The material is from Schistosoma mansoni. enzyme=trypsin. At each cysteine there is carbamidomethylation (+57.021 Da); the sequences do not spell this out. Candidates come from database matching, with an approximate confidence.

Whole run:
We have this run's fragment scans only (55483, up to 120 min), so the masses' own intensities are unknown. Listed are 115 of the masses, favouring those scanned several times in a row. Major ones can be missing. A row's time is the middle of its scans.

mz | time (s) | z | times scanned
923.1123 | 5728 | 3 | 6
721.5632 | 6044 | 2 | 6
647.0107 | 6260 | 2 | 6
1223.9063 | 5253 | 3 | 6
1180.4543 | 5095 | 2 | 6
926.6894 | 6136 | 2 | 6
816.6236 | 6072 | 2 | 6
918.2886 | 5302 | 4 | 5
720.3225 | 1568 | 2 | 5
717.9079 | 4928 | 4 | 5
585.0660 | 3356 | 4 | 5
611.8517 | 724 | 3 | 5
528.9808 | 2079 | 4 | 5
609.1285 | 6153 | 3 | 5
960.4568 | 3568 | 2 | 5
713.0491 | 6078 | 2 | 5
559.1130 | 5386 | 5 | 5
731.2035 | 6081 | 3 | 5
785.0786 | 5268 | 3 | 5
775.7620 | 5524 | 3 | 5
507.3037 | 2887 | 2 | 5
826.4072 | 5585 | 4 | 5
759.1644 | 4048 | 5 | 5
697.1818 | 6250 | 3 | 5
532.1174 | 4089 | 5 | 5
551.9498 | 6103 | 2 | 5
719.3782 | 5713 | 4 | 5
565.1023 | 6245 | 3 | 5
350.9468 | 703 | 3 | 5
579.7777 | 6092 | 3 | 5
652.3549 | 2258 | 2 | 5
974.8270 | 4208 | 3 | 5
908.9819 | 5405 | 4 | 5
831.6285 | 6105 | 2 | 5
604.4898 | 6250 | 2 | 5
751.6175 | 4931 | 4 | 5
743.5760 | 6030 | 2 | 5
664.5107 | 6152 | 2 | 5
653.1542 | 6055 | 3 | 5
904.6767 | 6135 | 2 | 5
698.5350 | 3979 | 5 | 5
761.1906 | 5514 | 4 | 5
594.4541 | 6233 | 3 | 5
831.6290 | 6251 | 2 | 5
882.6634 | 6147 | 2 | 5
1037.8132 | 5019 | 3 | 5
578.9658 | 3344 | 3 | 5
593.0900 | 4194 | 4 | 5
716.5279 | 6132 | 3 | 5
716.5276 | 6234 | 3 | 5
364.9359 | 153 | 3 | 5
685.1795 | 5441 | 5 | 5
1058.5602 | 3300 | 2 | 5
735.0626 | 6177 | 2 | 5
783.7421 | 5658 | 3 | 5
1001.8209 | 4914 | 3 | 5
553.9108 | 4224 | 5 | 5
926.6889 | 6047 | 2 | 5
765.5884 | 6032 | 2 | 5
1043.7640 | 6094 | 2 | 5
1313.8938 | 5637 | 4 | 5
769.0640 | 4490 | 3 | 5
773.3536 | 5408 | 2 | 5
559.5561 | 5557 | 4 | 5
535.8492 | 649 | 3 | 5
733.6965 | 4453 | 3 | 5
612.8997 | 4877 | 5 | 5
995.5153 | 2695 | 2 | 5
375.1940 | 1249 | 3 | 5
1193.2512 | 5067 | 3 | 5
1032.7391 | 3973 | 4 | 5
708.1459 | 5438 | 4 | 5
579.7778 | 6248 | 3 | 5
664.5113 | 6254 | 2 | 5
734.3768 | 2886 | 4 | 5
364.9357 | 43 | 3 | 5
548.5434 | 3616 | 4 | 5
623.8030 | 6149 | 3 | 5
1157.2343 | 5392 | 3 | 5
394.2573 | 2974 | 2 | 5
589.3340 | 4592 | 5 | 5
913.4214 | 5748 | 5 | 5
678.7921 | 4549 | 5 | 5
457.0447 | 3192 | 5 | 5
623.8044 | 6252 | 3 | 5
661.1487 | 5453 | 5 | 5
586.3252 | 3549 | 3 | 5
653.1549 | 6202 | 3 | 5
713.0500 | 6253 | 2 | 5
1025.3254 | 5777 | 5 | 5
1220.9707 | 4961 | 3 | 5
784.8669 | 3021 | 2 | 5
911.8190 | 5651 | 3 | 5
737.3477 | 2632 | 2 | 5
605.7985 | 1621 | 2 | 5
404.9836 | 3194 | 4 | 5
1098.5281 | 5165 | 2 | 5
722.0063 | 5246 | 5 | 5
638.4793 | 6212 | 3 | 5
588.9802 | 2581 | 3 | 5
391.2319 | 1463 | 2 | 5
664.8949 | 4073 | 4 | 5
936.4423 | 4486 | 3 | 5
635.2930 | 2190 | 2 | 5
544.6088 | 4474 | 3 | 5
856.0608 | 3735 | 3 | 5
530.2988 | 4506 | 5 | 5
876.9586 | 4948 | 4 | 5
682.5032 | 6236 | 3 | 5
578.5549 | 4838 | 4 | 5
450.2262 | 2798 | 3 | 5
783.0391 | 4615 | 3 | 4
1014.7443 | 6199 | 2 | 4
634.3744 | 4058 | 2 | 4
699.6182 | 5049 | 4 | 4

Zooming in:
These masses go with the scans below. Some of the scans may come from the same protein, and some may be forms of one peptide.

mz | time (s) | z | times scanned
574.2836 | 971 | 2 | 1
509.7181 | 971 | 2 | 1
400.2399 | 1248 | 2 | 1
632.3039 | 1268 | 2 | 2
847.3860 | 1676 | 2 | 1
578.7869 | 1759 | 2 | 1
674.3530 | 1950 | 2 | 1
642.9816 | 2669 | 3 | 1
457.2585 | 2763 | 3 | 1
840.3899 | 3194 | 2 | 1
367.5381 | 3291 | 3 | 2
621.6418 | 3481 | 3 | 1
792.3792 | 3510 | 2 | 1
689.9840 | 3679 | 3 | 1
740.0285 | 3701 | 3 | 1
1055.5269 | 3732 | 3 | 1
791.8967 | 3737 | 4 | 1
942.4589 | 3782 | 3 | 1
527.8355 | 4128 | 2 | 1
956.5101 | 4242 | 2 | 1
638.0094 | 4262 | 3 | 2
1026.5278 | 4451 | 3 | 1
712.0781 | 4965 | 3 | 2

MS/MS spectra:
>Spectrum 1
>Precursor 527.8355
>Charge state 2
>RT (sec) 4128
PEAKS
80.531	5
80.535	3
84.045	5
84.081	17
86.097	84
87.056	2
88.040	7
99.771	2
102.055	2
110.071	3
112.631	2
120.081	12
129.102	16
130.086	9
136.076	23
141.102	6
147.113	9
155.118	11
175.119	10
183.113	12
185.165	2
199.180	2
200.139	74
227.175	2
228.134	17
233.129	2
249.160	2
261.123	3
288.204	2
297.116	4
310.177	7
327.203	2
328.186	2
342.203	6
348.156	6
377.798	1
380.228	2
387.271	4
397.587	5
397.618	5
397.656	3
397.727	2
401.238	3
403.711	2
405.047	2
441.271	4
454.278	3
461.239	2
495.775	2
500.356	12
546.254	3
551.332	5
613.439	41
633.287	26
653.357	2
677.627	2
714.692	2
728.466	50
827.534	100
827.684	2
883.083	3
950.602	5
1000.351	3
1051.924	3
Call: NIVDLLVIR [99%]
Protein: Protein kinase (A0A3Q0KIA3)
Peak identities: 827.534: y(7), 86.097: Imm-L/I, 200.139: a(2), 728.466: y(6), 613.439: y(5), 228.134: b(2), 500.356: y(4), 175.119: y(1), 88.040: Imm-D, 310.177: b(3)-NH3, 342.203: int(DLL), 441.271: int(IVDL), 387.271: y(3), 327.203: b(3), 199.180: int(LL-CO), 288.204: y(2), 87.056: a(1), 227.175: int(LL), 328.186: int(IVD)

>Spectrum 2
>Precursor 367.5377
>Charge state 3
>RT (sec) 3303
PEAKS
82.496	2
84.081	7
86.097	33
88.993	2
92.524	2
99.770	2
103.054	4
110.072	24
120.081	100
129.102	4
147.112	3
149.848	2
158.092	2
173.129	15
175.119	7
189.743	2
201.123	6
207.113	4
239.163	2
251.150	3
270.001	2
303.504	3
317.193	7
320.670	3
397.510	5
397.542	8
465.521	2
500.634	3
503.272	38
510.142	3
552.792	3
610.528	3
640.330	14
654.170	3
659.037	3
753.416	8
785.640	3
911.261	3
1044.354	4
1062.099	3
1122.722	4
Call: FSLLHWAAR [99%]
Protein: Protein kinase (A0A3Q0KIA3)
Peak identities: 120.081: Imm-F, 503.272: y(4), 86.097: Imm-L/I, 110.072: Imm-H, 173.129: int(SL-CO), 640.330: y(5), 753.416: y(6), 175.119: y(1), 317.193: y(3), 201.123: int(SL), 207.113: a(2), 251.150: int(LH), 320.670: y(5)++, 158.092: y(1)-NH3

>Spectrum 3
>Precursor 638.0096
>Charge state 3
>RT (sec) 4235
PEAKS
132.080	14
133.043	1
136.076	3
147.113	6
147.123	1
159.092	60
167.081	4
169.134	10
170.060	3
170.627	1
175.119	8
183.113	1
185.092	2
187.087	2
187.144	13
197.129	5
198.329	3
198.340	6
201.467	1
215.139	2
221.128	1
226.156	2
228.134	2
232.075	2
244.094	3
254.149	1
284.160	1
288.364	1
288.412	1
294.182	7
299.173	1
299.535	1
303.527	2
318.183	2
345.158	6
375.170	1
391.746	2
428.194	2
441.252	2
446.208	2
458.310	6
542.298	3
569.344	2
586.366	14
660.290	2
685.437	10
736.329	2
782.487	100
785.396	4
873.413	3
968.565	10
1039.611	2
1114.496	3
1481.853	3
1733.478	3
Call: TICALADGAAWPVQGLIR [99%]
Protein: NADH dehydrogenase [ubiquinone] flavoprotein 1, mitochondrial (A0A3Q0KC95)
Peak identities: 782.487: y(7), 159.092: Imm-W, 586.366: y(5), 187.144: a(2), 685.437: y(6), 968.565: y(8), 175.119: y(1), 458.310: y(4), 345.158: int(ICA), 197.129: b(2)-H2O, 244.094: int(ADG), 873.413: b(9), 428.194: b(4)-H2O, 1039.611: y(9), 569.344: y(5)-NH3, 446.208: b(4), 215.139: b(2), 232.075: int(CA), 391.746: y(7)++, 228.134: int(VQ), 375.170: b(3), 299.173: int(QGL), 133.043: Imm-C(cam)

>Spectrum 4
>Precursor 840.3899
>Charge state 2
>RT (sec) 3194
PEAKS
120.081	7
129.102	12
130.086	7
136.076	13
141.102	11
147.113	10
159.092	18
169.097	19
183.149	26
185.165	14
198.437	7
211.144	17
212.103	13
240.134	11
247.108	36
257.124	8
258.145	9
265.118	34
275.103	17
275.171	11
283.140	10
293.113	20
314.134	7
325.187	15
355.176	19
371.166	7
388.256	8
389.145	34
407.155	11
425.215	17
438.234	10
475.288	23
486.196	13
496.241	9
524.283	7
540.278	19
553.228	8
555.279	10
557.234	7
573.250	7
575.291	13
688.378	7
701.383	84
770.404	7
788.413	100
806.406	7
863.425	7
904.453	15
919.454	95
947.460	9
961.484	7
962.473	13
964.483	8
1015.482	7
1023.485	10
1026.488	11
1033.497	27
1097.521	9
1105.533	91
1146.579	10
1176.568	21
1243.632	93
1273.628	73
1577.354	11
Call: EYNPAWMSPESLQK [99%]
Protein: Protein kinase (A0A3Q0KIA3)
Peak identities: 788.413: y(7), 919.454: y(8), 1105.533: y(9), 701.383: y(6), 1273.628: y(11), 265.118: a(2), 389.145: b(3)-H2O, 475.288: y(4), 1176.568: y(10), 293.113: b(2), 169.097: int(PA), 355.176: int(PAW), 159.092: Imm-W, 275.103: b(2)-H2O, 486.196: b(4)-H2O, 136.076: Imm-Y, 212.103: int(NP), 129.102: y(1)-H2O, 141.102: int(PA-CO), 275.171: y(2), 407.155: b(3), 283.140: int(NPA), 147.113: y(1), 555.279: int(PESLQ), 258.145: y(2)-NH3, 388.256: y(3), 557.234: b(5)-H2O, 573.250: int(PAWMS), 770.404: y(7)-H2O, 130.086: y(1)-NH3, 314.134: int(SPE)
Apparently also in the isolation window: VLPLNSQPAAGQVPIESELHGYAK, 3+, precursor 840.12. Ions: 438.234: y(4), 575.291: y(5), 688.378: y(6), 904.453: y(8), 1033.497: y(9), 1146.579: y(10), 1243.632: y(11)

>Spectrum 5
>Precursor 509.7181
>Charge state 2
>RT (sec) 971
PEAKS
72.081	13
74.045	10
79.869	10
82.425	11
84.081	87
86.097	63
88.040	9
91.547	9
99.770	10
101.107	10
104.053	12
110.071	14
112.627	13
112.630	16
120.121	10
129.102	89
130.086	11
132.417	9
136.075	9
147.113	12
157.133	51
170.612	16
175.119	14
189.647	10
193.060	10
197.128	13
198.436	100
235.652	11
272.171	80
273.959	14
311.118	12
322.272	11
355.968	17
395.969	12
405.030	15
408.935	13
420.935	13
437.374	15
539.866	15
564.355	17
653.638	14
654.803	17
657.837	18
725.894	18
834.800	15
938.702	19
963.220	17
Call: none found

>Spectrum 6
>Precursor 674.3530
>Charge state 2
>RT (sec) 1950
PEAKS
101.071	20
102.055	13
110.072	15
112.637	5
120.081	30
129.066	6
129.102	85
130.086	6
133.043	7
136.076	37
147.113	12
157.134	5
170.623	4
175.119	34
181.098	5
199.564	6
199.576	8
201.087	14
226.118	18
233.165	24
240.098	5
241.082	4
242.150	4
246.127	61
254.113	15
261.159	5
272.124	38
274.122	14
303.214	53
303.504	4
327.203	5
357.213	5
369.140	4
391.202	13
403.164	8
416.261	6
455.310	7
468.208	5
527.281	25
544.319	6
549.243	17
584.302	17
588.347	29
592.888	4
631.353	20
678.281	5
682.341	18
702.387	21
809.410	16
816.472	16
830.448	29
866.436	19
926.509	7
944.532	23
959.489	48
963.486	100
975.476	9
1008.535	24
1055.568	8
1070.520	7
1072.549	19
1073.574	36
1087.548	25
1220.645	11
Call: FIQEQASQVAAR [99%]
Protein: Smg-7 (Suppressor with morphological effect on genitalia protein 7), putative (A0A3Q0KFU4)
Peak identities: 959.489: y(9), 175.119: y(1), 120.081: Imm-F, 830.448: y(8), 1087.548: y(10), 233.165: a(2), 702.387: y(7), 101.071: Imm-Q, 631.353: y(6), 102.055: Imm-E, 1070.520: y(10)-NH3, 544.319: y(5), 416.261: y(4), 261.159: b(2), 242.150: int(VAA)
Apparently also in the isolation window: EAAIPGPQGPPGEK, 2+, precursor 674.35. Ions: 147.113: y(1), 201.087: b(2), 272.124: b(3), 527.281: y(5), 584.302: y(6), 809.410: y(8), 866.436: y(9), 963.486: y(10)

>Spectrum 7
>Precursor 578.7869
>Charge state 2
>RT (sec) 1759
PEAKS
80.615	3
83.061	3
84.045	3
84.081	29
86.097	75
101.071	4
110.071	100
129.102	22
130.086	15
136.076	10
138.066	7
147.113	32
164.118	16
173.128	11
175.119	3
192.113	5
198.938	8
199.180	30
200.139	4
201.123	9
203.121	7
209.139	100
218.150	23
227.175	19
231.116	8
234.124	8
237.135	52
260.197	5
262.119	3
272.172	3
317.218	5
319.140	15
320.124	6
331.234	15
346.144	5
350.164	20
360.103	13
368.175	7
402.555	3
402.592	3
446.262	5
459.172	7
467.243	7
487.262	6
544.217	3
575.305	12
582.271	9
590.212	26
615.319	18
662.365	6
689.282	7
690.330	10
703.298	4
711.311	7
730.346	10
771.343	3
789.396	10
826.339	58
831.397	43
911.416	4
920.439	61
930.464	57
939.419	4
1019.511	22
Call: HVMVDEDIAK [99%]
Protein: Protein kinase (A0A3Q0KIA3)
Peak identities: 110.071: Imm-H, 209.139: a(2), 86.097: Imm-L/I, 920.439: y(8), 826.339: b(7), 237.135: b(2), 147.113: y(1), 84.081: Imm-K-NH3, 218.150: y(2), 129.102: y(1)-H2O, 1019.511: y(9), 350.164: b(3)-H2O, 331.234: y(3), 130.086: y(1)-NH3, 360.103: int(DED), 575.305: y(5), 789.396: y(7), 690.330: y(6), 582.271: b(5), 201.123: y(2)-NH3, 231.116: int(VM), 711.311: b(6), 467.243: b(4), 368.175: b(3), 203.121: int(VM-CO), 459.172: int(VDED), 346.144: int(MVD), 446.262: y(4), 939.419: b(8), 200.139: y(2)-H2O, 84.045: Imm-E-H2O

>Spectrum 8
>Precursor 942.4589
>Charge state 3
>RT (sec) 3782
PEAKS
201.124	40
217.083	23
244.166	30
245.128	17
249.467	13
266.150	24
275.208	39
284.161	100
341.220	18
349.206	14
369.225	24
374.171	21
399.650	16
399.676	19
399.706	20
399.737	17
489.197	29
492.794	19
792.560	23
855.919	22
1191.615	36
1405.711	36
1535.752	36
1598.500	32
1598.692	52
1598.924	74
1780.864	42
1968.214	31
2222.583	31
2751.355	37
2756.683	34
Call: ISTVTSEDVDPFEDVTAATNEITDKK [60%]
Protein: YTH domain-containing protein (A0A5K4F7N4), if the peptide is right
Peak identities: 284.161: b(3)-H2O, 201.124: b(2), 275.208: y(2), 1405.711: y(13), 1191.615: y(11), 489.197: int(DPFE), 374.171: int(PFE)

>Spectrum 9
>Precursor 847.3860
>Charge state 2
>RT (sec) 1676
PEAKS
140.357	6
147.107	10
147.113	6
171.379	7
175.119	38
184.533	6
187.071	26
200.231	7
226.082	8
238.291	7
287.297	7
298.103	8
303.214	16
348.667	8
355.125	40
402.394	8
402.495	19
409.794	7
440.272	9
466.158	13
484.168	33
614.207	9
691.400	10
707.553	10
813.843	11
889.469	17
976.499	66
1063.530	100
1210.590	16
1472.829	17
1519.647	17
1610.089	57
Call: AN[-17.0265]GEEFSSGQYTHKR [70%]
Protein: Phosphatidylinositol transfer protein (A0A3Q0KMP2), if the peptide is right
Peak identities: 1063.530: y(9), 976.499: y(8), 355.125: b(4), 175.119: y(1), 484.168: b(5), 187.071: int(GE), 1519.647: b(14), 889.469: y(7), 303.214: y(2), 1210.590: y(10), 466.158: b(5)-H2O, 440.272: y(3), 614.207: b(6)-NH3, 226.082: b(3)

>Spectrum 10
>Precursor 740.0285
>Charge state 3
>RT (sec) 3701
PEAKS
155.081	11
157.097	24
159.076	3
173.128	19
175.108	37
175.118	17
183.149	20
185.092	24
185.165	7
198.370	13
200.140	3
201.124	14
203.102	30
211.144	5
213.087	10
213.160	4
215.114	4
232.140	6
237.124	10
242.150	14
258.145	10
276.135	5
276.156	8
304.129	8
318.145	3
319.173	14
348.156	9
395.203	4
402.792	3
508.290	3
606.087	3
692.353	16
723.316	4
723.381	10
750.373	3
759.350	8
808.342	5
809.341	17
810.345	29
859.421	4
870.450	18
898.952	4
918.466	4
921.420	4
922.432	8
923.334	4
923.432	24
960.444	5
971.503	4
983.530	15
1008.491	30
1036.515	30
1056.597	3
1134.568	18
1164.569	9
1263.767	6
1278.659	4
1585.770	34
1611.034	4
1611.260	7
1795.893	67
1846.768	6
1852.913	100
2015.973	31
Call: TTYGPLSDEDRIFTNLYGR [99%]
Protein: NADH dehydrogenase [ubiquinone] flavoprotein 1, mitochondrial (A0A3Q0KC95)
Peak identities: 1852.913: y(16), 1795.893: y(15), 175.108: a(2), 1585.770: y(13), 2015.973: y(17), 203.102: b(2), 1008.491: y(17)++, 185.092: b(2)-H2O, 183.149: int(PL-CO), 173.128: int(LS-CO), 870.450: y(7), 175.118: y(1), 692.353: y(11)++, 983.530: y(8), 201.124: int(LS), 155.081: int(GP), 723.381: y(6), 348.156: b(3)-H2O, 232.140: y(2), 211.144: int(PL), 395.203: y(3), 215.114: y(2)-NH3, 508.290: y(4), 318.145: int(YGP)

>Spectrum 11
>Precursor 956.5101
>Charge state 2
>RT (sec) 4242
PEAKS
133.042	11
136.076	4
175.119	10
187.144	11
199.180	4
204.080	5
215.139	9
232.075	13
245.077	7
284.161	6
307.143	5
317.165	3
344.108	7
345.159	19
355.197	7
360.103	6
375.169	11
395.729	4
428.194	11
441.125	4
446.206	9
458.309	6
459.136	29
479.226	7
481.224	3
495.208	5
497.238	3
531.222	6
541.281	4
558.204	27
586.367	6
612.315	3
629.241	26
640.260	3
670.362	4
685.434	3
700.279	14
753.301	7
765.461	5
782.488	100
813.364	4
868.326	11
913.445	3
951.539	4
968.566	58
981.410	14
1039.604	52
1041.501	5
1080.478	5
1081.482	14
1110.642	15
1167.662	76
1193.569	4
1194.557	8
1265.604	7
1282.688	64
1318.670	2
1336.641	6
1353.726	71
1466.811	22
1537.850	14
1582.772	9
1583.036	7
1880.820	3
Same neutral mass as scan 3, in a different charge state and at about the same time. Recurring here: that scan's b(4), y(1), y(4), y(5), y(6), y(7), y(8) and y(9).
Call: TICALADGAAWPVQGLIR [99%]
Protein: NADH dehydrogenase [ubiquinone] flavoprotein 1, mitochondrial (A0A3Q0KC95)
Peak identities: 782.488: y(7), 1167.662: y(11), 1353.726: y(13), 1282.688: y(12), 968.566: y(8), 1039.604: y(9), 1466.811: y(14), 345.159: int(ICA), 1110.642: y(10), 1537.850: y(15), 232.075: int(CA), 187.144: a(2), 133.042: Imm-C(cam), 375.169: b(3), 428.194: b(4)-H2O, 175.119: y(1), 215.139: b(2), 446.206: b(4), 586.367: y(5), 458.309: y(4), 765.461: y(7)-NH3, 204.080: int(CA-CO), 541.281: b(5)-H2O, 951.539: y(8)-NH3, 612.315: b(6)-H2O, 685.434: y(6)

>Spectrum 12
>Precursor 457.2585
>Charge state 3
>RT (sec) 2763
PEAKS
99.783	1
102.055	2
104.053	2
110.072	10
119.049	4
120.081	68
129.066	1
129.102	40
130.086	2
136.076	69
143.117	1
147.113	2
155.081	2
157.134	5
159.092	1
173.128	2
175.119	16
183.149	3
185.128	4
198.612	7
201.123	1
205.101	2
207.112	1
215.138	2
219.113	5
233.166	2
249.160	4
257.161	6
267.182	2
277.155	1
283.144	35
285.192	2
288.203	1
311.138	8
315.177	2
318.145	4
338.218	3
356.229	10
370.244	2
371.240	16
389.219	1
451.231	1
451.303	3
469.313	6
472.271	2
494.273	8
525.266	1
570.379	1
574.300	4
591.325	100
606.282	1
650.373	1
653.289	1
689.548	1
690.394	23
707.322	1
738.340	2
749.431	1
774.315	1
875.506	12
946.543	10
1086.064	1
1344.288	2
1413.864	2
Call: FYLAGKVPGYVR [99%]
Protein: Phosphatidylinositol transfer protein (A0A3Q0KMP2)
Peak identities: 591.325: y(5), 136.076: Imm-Y, 120.081: Imm-F, 283.144: a(2), 690.394: y(6), 175.119: y(1), 875.506: y(8), 356.229: int(AGKV), 946.543: y(9), 311.138: b(2), 494.273: y(4), 257.161: y(2)-NH3, 157.134: int(LA-CO), 318.145: int(PGY), 574.300: y(5)-NH3, 185.128: int(LA), 249.160: int(YL-CO), 285.192: int(GKV), 370.244: int(LAGK), 155.081: int(PG), 129.066: int(AG), 277.155: int(YL)

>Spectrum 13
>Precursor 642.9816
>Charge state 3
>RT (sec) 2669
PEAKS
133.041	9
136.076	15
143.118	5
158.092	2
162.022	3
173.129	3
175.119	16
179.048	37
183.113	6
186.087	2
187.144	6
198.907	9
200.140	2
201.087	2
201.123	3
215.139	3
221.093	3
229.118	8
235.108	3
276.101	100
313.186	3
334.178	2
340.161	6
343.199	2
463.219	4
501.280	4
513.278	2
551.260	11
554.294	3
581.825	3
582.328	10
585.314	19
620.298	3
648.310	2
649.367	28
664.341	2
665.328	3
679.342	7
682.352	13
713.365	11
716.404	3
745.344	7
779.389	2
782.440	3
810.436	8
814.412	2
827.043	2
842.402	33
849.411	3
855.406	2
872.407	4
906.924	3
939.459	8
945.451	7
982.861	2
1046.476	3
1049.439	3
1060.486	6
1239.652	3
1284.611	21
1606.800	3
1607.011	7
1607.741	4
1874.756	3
Call: YGIELHEPPKAESSIPC [99%]
Protein: NADH dehydrogenase [ubiquinone] flavoprotein 1, mitochondrial (A0A3Q0KC95)
Peak identities: 276.101: y(2), 179.048: y(1), 842.402: b(7), 136.076: Imm-Y, 713.365: b(6), 133.041: Imm-C(cam), 939.459: b(8), 183.113: int(SI-H2O), 463.219: b(4), 221.093: b(2), 201.123: int(SI), 173.129: int(SI-CO), 814.412: a(7), 201.087: int(AE), 334.178: b(3), 200.140: int(KA)

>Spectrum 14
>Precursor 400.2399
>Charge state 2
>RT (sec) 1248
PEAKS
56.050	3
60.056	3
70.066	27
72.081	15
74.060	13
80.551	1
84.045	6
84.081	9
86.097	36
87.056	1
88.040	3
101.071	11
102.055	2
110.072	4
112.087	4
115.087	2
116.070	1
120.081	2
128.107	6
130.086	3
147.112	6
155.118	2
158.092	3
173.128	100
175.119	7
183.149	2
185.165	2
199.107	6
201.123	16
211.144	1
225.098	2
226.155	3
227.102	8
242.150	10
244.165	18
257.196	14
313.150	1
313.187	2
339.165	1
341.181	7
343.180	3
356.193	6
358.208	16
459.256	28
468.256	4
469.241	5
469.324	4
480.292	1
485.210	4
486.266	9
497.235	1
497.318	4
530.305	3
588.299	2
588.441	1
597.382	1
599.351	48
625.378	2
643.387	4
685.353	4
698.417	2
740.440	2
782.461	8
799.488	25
Call: TVLQNPK [90%]
Protein: Phosphatidylinositol transfer protein (A0A3Q0KMP2)
Peak identities: 173.128: a(2), 599.351: y(5), 86.097: Imm-L/I, 70.066: Imm-P, 244.165: y(2), 201.123: b(2), 358.208: y(3), 72.081: Imm-V, 74.060: a(1), 101.071: Imm-Q, 242.150: int(LQ), 84.081: Imm-K-NH3, 486.266: y(4), 341.181: y(3)-NH3, 356.193: int(LQN), 147.112: y(1), 84.045: Imm-Q-NH3, 469.241: y(4)-NH3, 468.256: y(4)-H2O, 226.155: y(2)-H2O, 130.086: y(1)-NH3, 698.417: y(6), 87.056: Imm-N
Apparently also in the isolation window: RLGGLQR, 2+, precursor 400.25. Ions: 175.119: y(1), 497.318: b(5), 530.305: y(5), 625.378: b(6), 643.387: y(6)

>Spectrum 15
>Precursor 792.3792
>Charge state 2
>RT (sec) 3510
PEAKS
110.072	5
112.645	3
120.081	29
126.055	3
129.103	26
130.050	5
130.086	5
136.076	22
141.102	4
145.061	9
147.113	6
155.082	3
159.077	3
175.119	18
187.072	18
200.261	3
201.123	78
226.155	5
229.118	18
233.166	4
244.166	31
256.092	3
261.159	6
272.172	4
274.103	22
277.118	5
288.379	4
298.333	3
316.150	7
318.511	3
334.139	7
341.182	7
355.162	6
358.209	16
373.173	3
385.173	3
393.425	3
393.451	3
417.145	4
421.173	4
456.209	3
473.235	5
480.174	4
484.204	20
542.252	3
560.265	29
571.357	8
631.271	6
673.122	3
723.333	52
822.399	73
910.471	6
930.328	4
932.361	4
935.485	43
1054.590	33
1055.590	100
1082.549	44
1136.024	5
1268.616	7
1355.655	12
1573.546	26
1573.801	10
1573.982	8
Call: DLSGEFIVYSDNPK [90%]
Protein: FAD-dependent oxidoreductase domain-containing protein 1 (G4VCW4)
Peak identities: 201.123: a(2), 822.399: y(7), 723.333: y(6), 1082.549: y(9), 935.485: y(8), 244.166: y(2), 560.265: y(5), 120.081: Imm-F, 129.103: y(1)-H2O, 274.103: int(SGE), 136.076: Imm-Y, 484.204: b(5)-H2O, 229.118: b(2), 187.072: int(GE), 358.209: y(3), 1355.655: y(12), 145.061: int(SG), 341.182: y(3)-NH3, 1268.616: y(11), 334.139: int(GEF), 316.150: b(3), 355.162: b(4)-H2O, 631.271: b(6)-H2O, 261.159: int(FI), 147.113: y(1), 130.086: y(1)-NH3, 226.155: y(2)-H2O, 473.235: y(4), 277.118: int(EF), 233.166: int(FI-CO), 421.173: int(SGEF), 480.174: int(YSDN), 256.092: int(SGE-H2O), 542.252: y(5)-H2O, 456.209: y(4)-NH3, 159.077: int(GE-CO), 373.173: b(4)

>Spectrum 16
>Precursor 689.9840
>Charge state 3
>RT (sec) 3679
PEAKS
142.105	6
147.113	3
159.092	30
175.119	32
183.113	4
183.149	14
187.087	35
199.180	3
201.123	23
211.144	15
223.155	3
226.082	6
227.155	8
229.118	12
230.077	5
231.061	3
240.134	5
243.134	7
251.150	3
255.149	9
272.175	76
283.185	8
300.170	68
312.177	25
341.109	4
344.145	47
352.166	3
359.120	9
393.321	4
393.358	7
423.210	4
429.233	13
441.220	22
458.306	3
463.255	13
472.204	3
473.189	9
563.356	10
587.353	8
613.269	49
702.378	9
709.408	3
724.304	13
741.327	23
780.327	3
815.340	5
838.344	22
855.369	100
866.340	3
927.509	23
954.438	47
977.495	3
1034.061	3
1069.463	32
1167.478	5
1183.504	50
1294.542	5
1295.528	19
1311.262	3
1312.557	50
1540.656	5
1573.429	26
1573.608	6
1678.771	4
Call: LWLDDIENDVNQGDEHR [99%]
Protein: Protein kinase (A0A3Q0KIA3)
Peak identities: 855.369: y(7), 272.175: a(2), 300.170: b(2), 1312.557: y(11), 1183.504: y(10), 613.269: y(5), 954.438: y(8), 344.145: int(LDD), 1069.463: y(9), 175.119: y(1), 159.092: Imm-W, 312.177: y(2), 201.123: int(LD-CO), 741.327: y(6), 441.220: y(3), 838.344: y(7)-NH3, 1295.528: y(11)-NH3, 724.304: y(6)-NH3, 229.118: int(LD), 473.189: int(DDIE), 359.120: int(END), 243.134: int(IE), 230.077: int(ND), 1540.656: y(13), 1294.542: y(11)-H2O, 341.109: int(END-H2O), 423.210: y(3)-H2O, 472.204: int(DIEN), 231.061: int(DD)

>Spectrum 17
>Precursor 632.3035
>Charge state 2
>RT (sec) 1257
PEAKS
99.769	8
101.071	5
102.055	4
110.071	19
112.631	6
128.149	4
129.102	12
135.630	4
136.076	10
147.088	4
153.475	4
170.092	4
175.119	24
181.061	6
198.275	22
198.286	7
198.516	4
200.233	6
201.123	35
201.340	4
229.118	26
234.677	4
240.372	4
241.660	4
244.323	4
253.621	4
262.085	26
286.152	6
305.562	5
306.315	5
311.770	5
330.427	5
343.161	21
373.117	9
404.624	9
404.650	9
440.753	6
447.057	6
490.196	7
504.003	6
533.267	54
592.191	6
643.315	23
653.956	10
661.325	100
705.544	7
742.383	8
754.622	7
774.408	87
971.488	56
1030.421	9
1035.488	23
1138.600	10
Call: VENM[+15.9949]IQTQER [99%]
Protein: Phosphatidylinositol transfer protein (A0A3Q0KMP2)
Peak identities: 661.325: y(5), 774.408: y(6), 971.488: y(8)-CH4SO, 533.267: y(4), 201.123: a(2), 229.118: b(2), 262.085: int(NM[+15.9949]), 175.119: y(1), 1035.488: y(8), 643.315: y(5)-H2O, 343.161: b(3), 490.196: b(4), 286.152: y(2)-H2O, 101.071: Imm-Q, 102.055: Imm-E

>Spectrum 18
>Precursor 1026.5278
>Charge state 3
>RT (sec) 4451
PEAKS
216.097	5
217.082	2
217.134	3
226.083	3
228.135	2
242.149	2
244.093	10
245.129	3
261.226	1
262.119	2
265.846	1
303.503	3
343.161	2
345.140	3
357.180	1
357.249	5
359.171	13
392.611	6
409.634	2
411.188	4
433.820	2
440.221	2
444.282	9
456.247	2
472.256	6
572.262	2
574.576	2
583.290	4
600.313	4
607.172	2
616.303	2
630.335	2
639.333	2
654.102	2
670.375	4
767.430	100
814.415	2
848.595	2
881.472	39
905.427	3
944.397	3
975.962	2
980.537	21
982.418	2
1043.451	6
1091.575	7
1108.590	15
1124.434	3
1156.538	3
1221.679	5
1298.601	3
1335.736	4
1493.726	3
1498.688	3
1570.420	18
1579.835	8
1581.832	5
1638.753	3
Call: NETGGGEGIEVLVNEPFNLQVNPPESPLK [90%]
Protein: Phosphatidylinositol transfer protein (A0A3Q0KMP2)
Peak identities: 767.430: y(7), 881.472: y(8), 980.537: y(9), 1108.590: y(10), 359.171: int(PFN), 244.093: b(2), 444.282: y(4), 1579.835: y(14), 1091.575: y(10)-NH3, 1043.451: b(11), 472.256: int(PFNL), 357.249: y(3), 216.097: a(2), 1221.679: y(11), 670.375: y(6), 600.313: int(PFNLQ), 411.188: int(PPES), 1335.736: y(12), 345.140: b(3), 217.134: int(PF-CO), 1156.538: b(12), 944.397: b(10), 245.129: int(PF), 1498.688: b(15), 226.083: b(2)-H2O, 242.149: int(LQ), 228.135: int(NL), 456.247: int(LVNE), 262.119: int(FN), 343.161: int(VNE), 217.082: int(ES)

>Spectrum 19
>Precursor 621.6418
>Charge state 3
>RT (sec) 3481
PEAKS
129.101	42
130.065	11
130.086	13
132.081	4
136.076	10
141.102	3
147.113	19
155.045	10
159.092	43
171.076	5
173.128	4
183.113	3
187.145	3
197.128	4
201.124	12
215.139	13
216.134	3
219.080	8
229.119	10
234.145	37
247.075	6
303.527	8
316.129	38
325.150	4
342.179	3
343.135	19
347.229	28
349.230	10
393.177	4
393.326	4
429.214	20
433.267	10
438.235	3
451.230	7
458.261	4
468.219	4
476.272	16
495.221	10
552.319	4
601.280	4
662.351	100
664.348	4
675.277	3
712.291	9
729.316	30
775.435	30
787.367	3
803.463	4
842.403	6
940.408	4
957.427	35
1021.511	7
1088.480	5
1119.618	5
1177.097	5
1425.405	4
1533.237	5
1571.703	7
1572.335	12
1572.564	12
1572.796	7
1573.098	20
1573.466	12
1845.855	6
Call: GNANKDEIDMIWEISK [90%]
Protein: NADH dehydrogenase [ubiquinone] flavoprotein 1, mitochondrial (A0A3Q0KC95)
Peak identities: 662.351: y(5), 159.092: Imm-W, 129.101: y(1)-H2O, 316.129: int(WE), 234.145: y(2), 957.427: b(9), 775.435: y(6), 729.316: b(7), 347.229: y(3), 429.214: int(IWE), 147.113: y(1), 476.272: y(4), 130.086: y(1)-NH3, 201.124: int(IS), 229.119: int(ID), 155.045: b(2)-NH3, 712.291: b(7)-NH3, 219.080: int(DM-CO), 1021.511: y(8), 247.075: int(DM), 842.403: b(8), 458.261: y(4)-H2O, 940.408: b(9)-NH3, 468.219: b(5)-NH3, 173.128: int(IS-CO), 601.280: b(11)++, 216.134: y(2)-H2O, 183.113: int(IS-H2O)

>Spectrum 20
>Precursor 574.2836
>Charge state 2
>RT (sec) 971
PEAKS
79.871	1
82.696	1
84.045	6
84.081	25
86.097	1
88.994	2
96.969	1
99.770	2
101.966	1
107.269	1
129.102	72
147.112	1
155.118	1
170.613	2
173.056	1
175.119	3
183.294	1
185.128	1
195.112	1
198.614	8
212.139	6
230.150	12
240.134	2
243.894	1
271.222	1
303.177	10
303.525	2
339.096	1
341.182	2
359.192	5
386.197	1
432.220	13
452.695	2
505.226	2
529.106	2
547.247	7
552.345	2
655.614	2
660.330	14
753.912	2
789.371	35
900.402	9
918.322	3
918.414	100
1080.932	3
Call: TKEELDEQR [99%]
Protein: Phosphatidylinositol transfer protein (A0A3Q0KMP2)
Peak identities: 918.414: y(7), 789.371: y(6), 84.081: Imm-K-NH3, 660.330: y(5), 432.220: y(3), 230.150: b(2), 303.177: y(2), 900.402: y(7)-H2O, 547.247: y(4), 212.139: b(2)-H2O, 84.045: Imm-E-H2O, 359.192: b(3), 175.119: y(1), 341.182: b(3)-H2O, 86.097: Imm-L/I

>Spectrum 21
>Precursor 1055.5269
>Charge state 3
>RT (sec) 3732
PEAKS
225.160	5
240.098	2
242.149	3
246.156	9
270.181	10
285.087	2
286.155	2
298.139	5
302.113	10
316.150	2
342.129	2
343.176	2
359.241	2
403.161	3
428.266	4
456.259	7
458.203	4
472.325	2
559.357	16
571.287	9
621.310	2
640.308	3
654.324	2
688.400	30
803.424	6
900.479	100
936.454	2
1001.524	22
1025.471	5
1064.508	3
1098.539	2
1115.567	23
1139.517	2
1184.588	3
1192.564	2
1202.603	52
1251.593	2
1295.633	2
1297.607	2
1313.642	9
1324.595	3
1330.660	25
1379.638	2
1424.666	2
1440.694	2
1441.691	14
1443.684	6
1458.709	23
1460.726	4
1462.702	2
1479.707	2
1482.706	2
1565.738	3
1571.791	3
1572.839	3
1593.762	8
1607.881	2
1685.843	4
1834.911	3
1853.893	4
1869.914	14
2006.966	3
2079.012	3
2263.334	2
Call: IGVWDTVDTVAHGQNIQQSNTPDESLIAR [99%]
Protein: Protein kinase (A0A3Q0KIA3)
Peak identities: 900.479: y(8), 1202.603: y(11), 688.400: y(6), 1330.660: y(12), 1115.567: y(10), 1458.709: y(13), 1001.524: y(9), 559.357: y(5), 1441.691: y(13)-NH3, 270.181: b(3), 302.113: int(WD), 246.156: y(2), 1313.642: y(12)-NH3, 571.287: b(5), 1593.762: b(15), 456.259: b(4), 803.424: y(7), 298.139: int(DTV-H2O), 1685.843: y(15), 428.266: a(4), 1853.893: y(17)-NH3, 458.203: int(GVWD), 403.161: int(WDT), 1834.911: b(17), 2079.012: y(19), 242.149: int(IQ), 1571.791: y(14), 1184.588: y(11)-H2O, 1440.694: y(13)-H2O, 1098.539: y(10)-NH3, 286.155: int(VW), 342.129: int(PDE), 343.176: int(GVW), 654.324: b(6)-H2O, 472.325: y(4), 1462.702: b(14)-NH3, 316.150: int(DTV), 359.241: y(3), 1479.707: b(14)

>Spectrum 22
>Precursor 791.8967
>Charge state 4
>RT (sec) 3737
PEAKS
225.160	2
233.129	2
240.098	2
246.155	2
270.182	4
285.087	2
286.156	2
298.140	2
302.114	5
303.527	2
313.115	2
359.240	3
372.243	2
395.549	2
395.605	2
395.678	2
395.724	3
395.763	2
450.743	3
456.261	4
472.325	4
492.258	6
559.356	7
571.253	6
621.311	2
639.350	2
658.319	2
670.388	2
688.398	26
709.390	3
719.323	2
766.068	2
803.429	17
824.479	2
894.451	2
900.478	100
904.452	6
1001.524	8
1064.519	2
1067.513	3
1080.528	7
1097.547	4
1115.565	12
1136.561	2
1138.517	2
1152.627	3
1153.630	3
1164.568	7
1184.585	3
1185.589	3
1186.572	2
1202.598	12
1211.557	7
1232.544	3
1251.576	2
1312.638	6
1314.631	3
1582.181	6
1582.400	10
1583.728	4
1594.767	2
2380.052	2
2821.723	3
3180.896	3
Same neutral mass as scan 21, at another charge and at about the same time. Recurring here: that scan's y(4), y(5), y(6), y(7), y(8), y(9), y(10) and y(11).
Call: IGVWDTVDTVAHGQNIQQSNTPDESLIAR [90%]
Protein: Protein kinase (A0A3Q0KIA3)
Peak identities: 900.478: y(8), 688.398: y(6), 803.429: y(7), 1115.565: y(10), 1202.598: y(11), 1001.524: y(9), 559.356: y(5), 1312.638: y(12)-H2O, 492.258: y(9)-H2O++, 302.114: int(WD), 456.261: b(4), 270.182: b(3), 472.325: y(4), 1185.589: y(11)-H2O iso1, 1184.585: y(11)-H2O, 359.240: y(3), 450.743: y(8)++, 670.388: y(6)-H2O, 246.155: y(2), 286.156: int(VW)

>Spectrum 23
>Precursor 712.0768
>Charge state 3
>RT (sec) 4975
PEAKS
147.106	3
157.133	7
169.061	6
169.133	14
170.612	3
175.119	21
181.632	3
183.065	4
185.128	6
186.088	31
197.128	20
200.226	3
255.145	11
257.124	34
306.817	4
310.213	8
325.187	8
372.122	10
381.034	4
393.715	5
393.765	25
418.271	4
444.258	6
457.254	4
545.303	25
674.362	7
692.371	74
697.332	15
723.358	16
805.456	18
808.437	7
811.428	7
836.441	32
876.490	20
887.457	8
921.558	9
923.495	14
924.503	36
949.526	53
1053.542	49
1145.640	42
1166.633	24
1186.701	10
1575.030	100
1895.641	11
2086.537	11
Call: IFNHPNILPVLAIFTATPR [99%]
Protein: Protein kinase (A0A3Q0KIA3)
Peak identities: 692.371: y(6), 949.526: b(8), 1145.640: b(10), 836.441: b(7), 545.303: y(5), 175.119: y(1), 876.490: y(8), 805.456: y(7), 723.358: b(6), 255.145: y(2)-NH3, 310.213: int(LPV), 325.187: int(PNI), 674.362: y(6)-H2O, 444.258: y(4)

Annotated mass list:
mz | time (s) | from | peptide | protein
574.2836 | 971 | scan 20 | TKEELDEQR | Phosphatidylinositol transfer protein (A0A3Q0KMP2)
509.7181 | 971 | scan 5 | unlabelled | -
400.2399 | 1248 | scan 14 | TVLQNPK | Phosphatidylinositol transfer protein (A0A3Q0KMP2)
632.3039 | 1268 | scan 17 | VENM[+15.9949]IQTQER | Phosphatidylinositol transfer protein (A0A3Q0KMP2)
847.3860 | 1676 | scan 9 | AN[-17.0265]GEEFSSGQYTHKR (uncertain) | Phosphatidylinositol transfer protein (A0A3Q0KMP2), if the peptide is right
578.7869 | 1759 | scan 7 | HVMVDEDIAK | Protein kinase (A0A3Q0KIA3)
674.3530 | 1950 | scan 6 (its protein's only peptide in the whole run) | FIQEQASQVAAR | Smg-7 (Suppressor with morphological effect on genitalia protein 7), putative (A0A3Q0KFU4) (rests on one peptide)
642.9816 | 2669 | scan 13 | YGIELHEPPKAESSIPC | NADH dehydrogenase [ubiquinone] flavoprotein 1, mitochondrial (A0A3Q0KC95)
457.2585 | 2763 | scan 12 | FYLAGKVPGYVR | Phosphatidylinositol transfer protein (A0A3Q0KMP2)
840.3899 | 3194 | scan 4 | EYNPAWMSPESLQK | Protein kinase (A0A3Q0KIA3)
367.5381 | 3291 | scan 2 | FSLLHWAAR | Protein kinase (A0A3Q0KIA3)
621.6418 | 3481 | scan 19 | GNANKDEIDMIWEISK | NADH dehydrogenase [ubiquinone] flavoprotein 1, mitochondrial (A0A3Q0KC95)
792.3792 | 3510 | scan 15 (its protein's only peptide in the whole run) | DLSGEFIVYSDNPK | FAD-dependent oxidoreductase domain-containing protein 1 (G4VCW4) (rests on one peptide)
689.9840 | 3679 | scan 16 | LWLDDIENDVNQGDEHR | Protein kinase (A0A3Q0KIA3)
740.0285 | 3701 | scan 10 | TTYGPLSDEDRIFTNLYGR | NADH dehydrogenase [ubiquinone] flavoprotein 1, mitochondrial (A0A3Q0KC95)
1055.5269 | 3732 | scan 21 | IGVWDTVDTVAHGQNIQQSNTPDESLIAR | Protein kinase (A0A3Q0KIA3)
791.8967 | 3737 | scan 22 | IGVWDTVDTVAHGQNIQQSNTPDESLIAR | Protein kinase (A0A3Q0KIA3)
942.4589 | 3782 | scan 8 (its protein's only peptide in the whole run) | ISTVTSEDVDPFEDVTAATNEITDKK (uncertain) | YTH domain-containing protein (A0A5K4F7N4), if the peptide is right (rests on one peptide)
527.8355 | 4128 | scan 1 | NIVDLLVIR | Protein kinase (A0A3Q0KIA3)
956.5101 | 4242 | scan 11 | TICALADGAAWPVQGLIR | NADH dehydrogenase [ubiquinone] flavoprotein 1, mitochondrial (A0A3Q0KC95)
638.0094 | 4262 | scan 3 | TICALADGAAWPVQGLIR | NADH dehydrogenase [ubiquinone] flavoprotein 1, mitochondrial (A0A3Q0KC95)
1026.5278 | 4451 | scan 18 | NETGGGEGIEVLVNEPFNLQVNPPESPLK | Phosphatidylinositol transfer protein (A0A3Q0KMP2)
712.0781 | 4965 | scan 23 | IFNHPNILPVLAIFTATPR | Protein kinase (A0A3Q0KIA3)

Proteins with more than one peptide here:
- Scans 1, 2, 4, 7, 16, 21, 22 and 23: 7 peptides of Protein kinase (A0A3Q0KIA3). These scans cover residues 18-43, 48-56, 247-265, 331-369 and 385-398 of its 491 residues.
- Scans 3, 10, 11, 13 and 19: 4 peptides of NADH dehydrogenase [ubiquinone] flavoprotein 1, mitochondrial (A0A3Q0KC95). These scans cover residues 36-54, 408-423, 429-446 and 459-475 of its 475 residues.
- Scans 12, 14, 17, 18 and 20: 5 peptides of Phosphatidylinositol transfer protein (A0A3Q0KMP2). These scans cover residues 31-59, 75-86, 109-115, 220-229 and 261-269 of its 281 residues. Scan 9 may belong here too.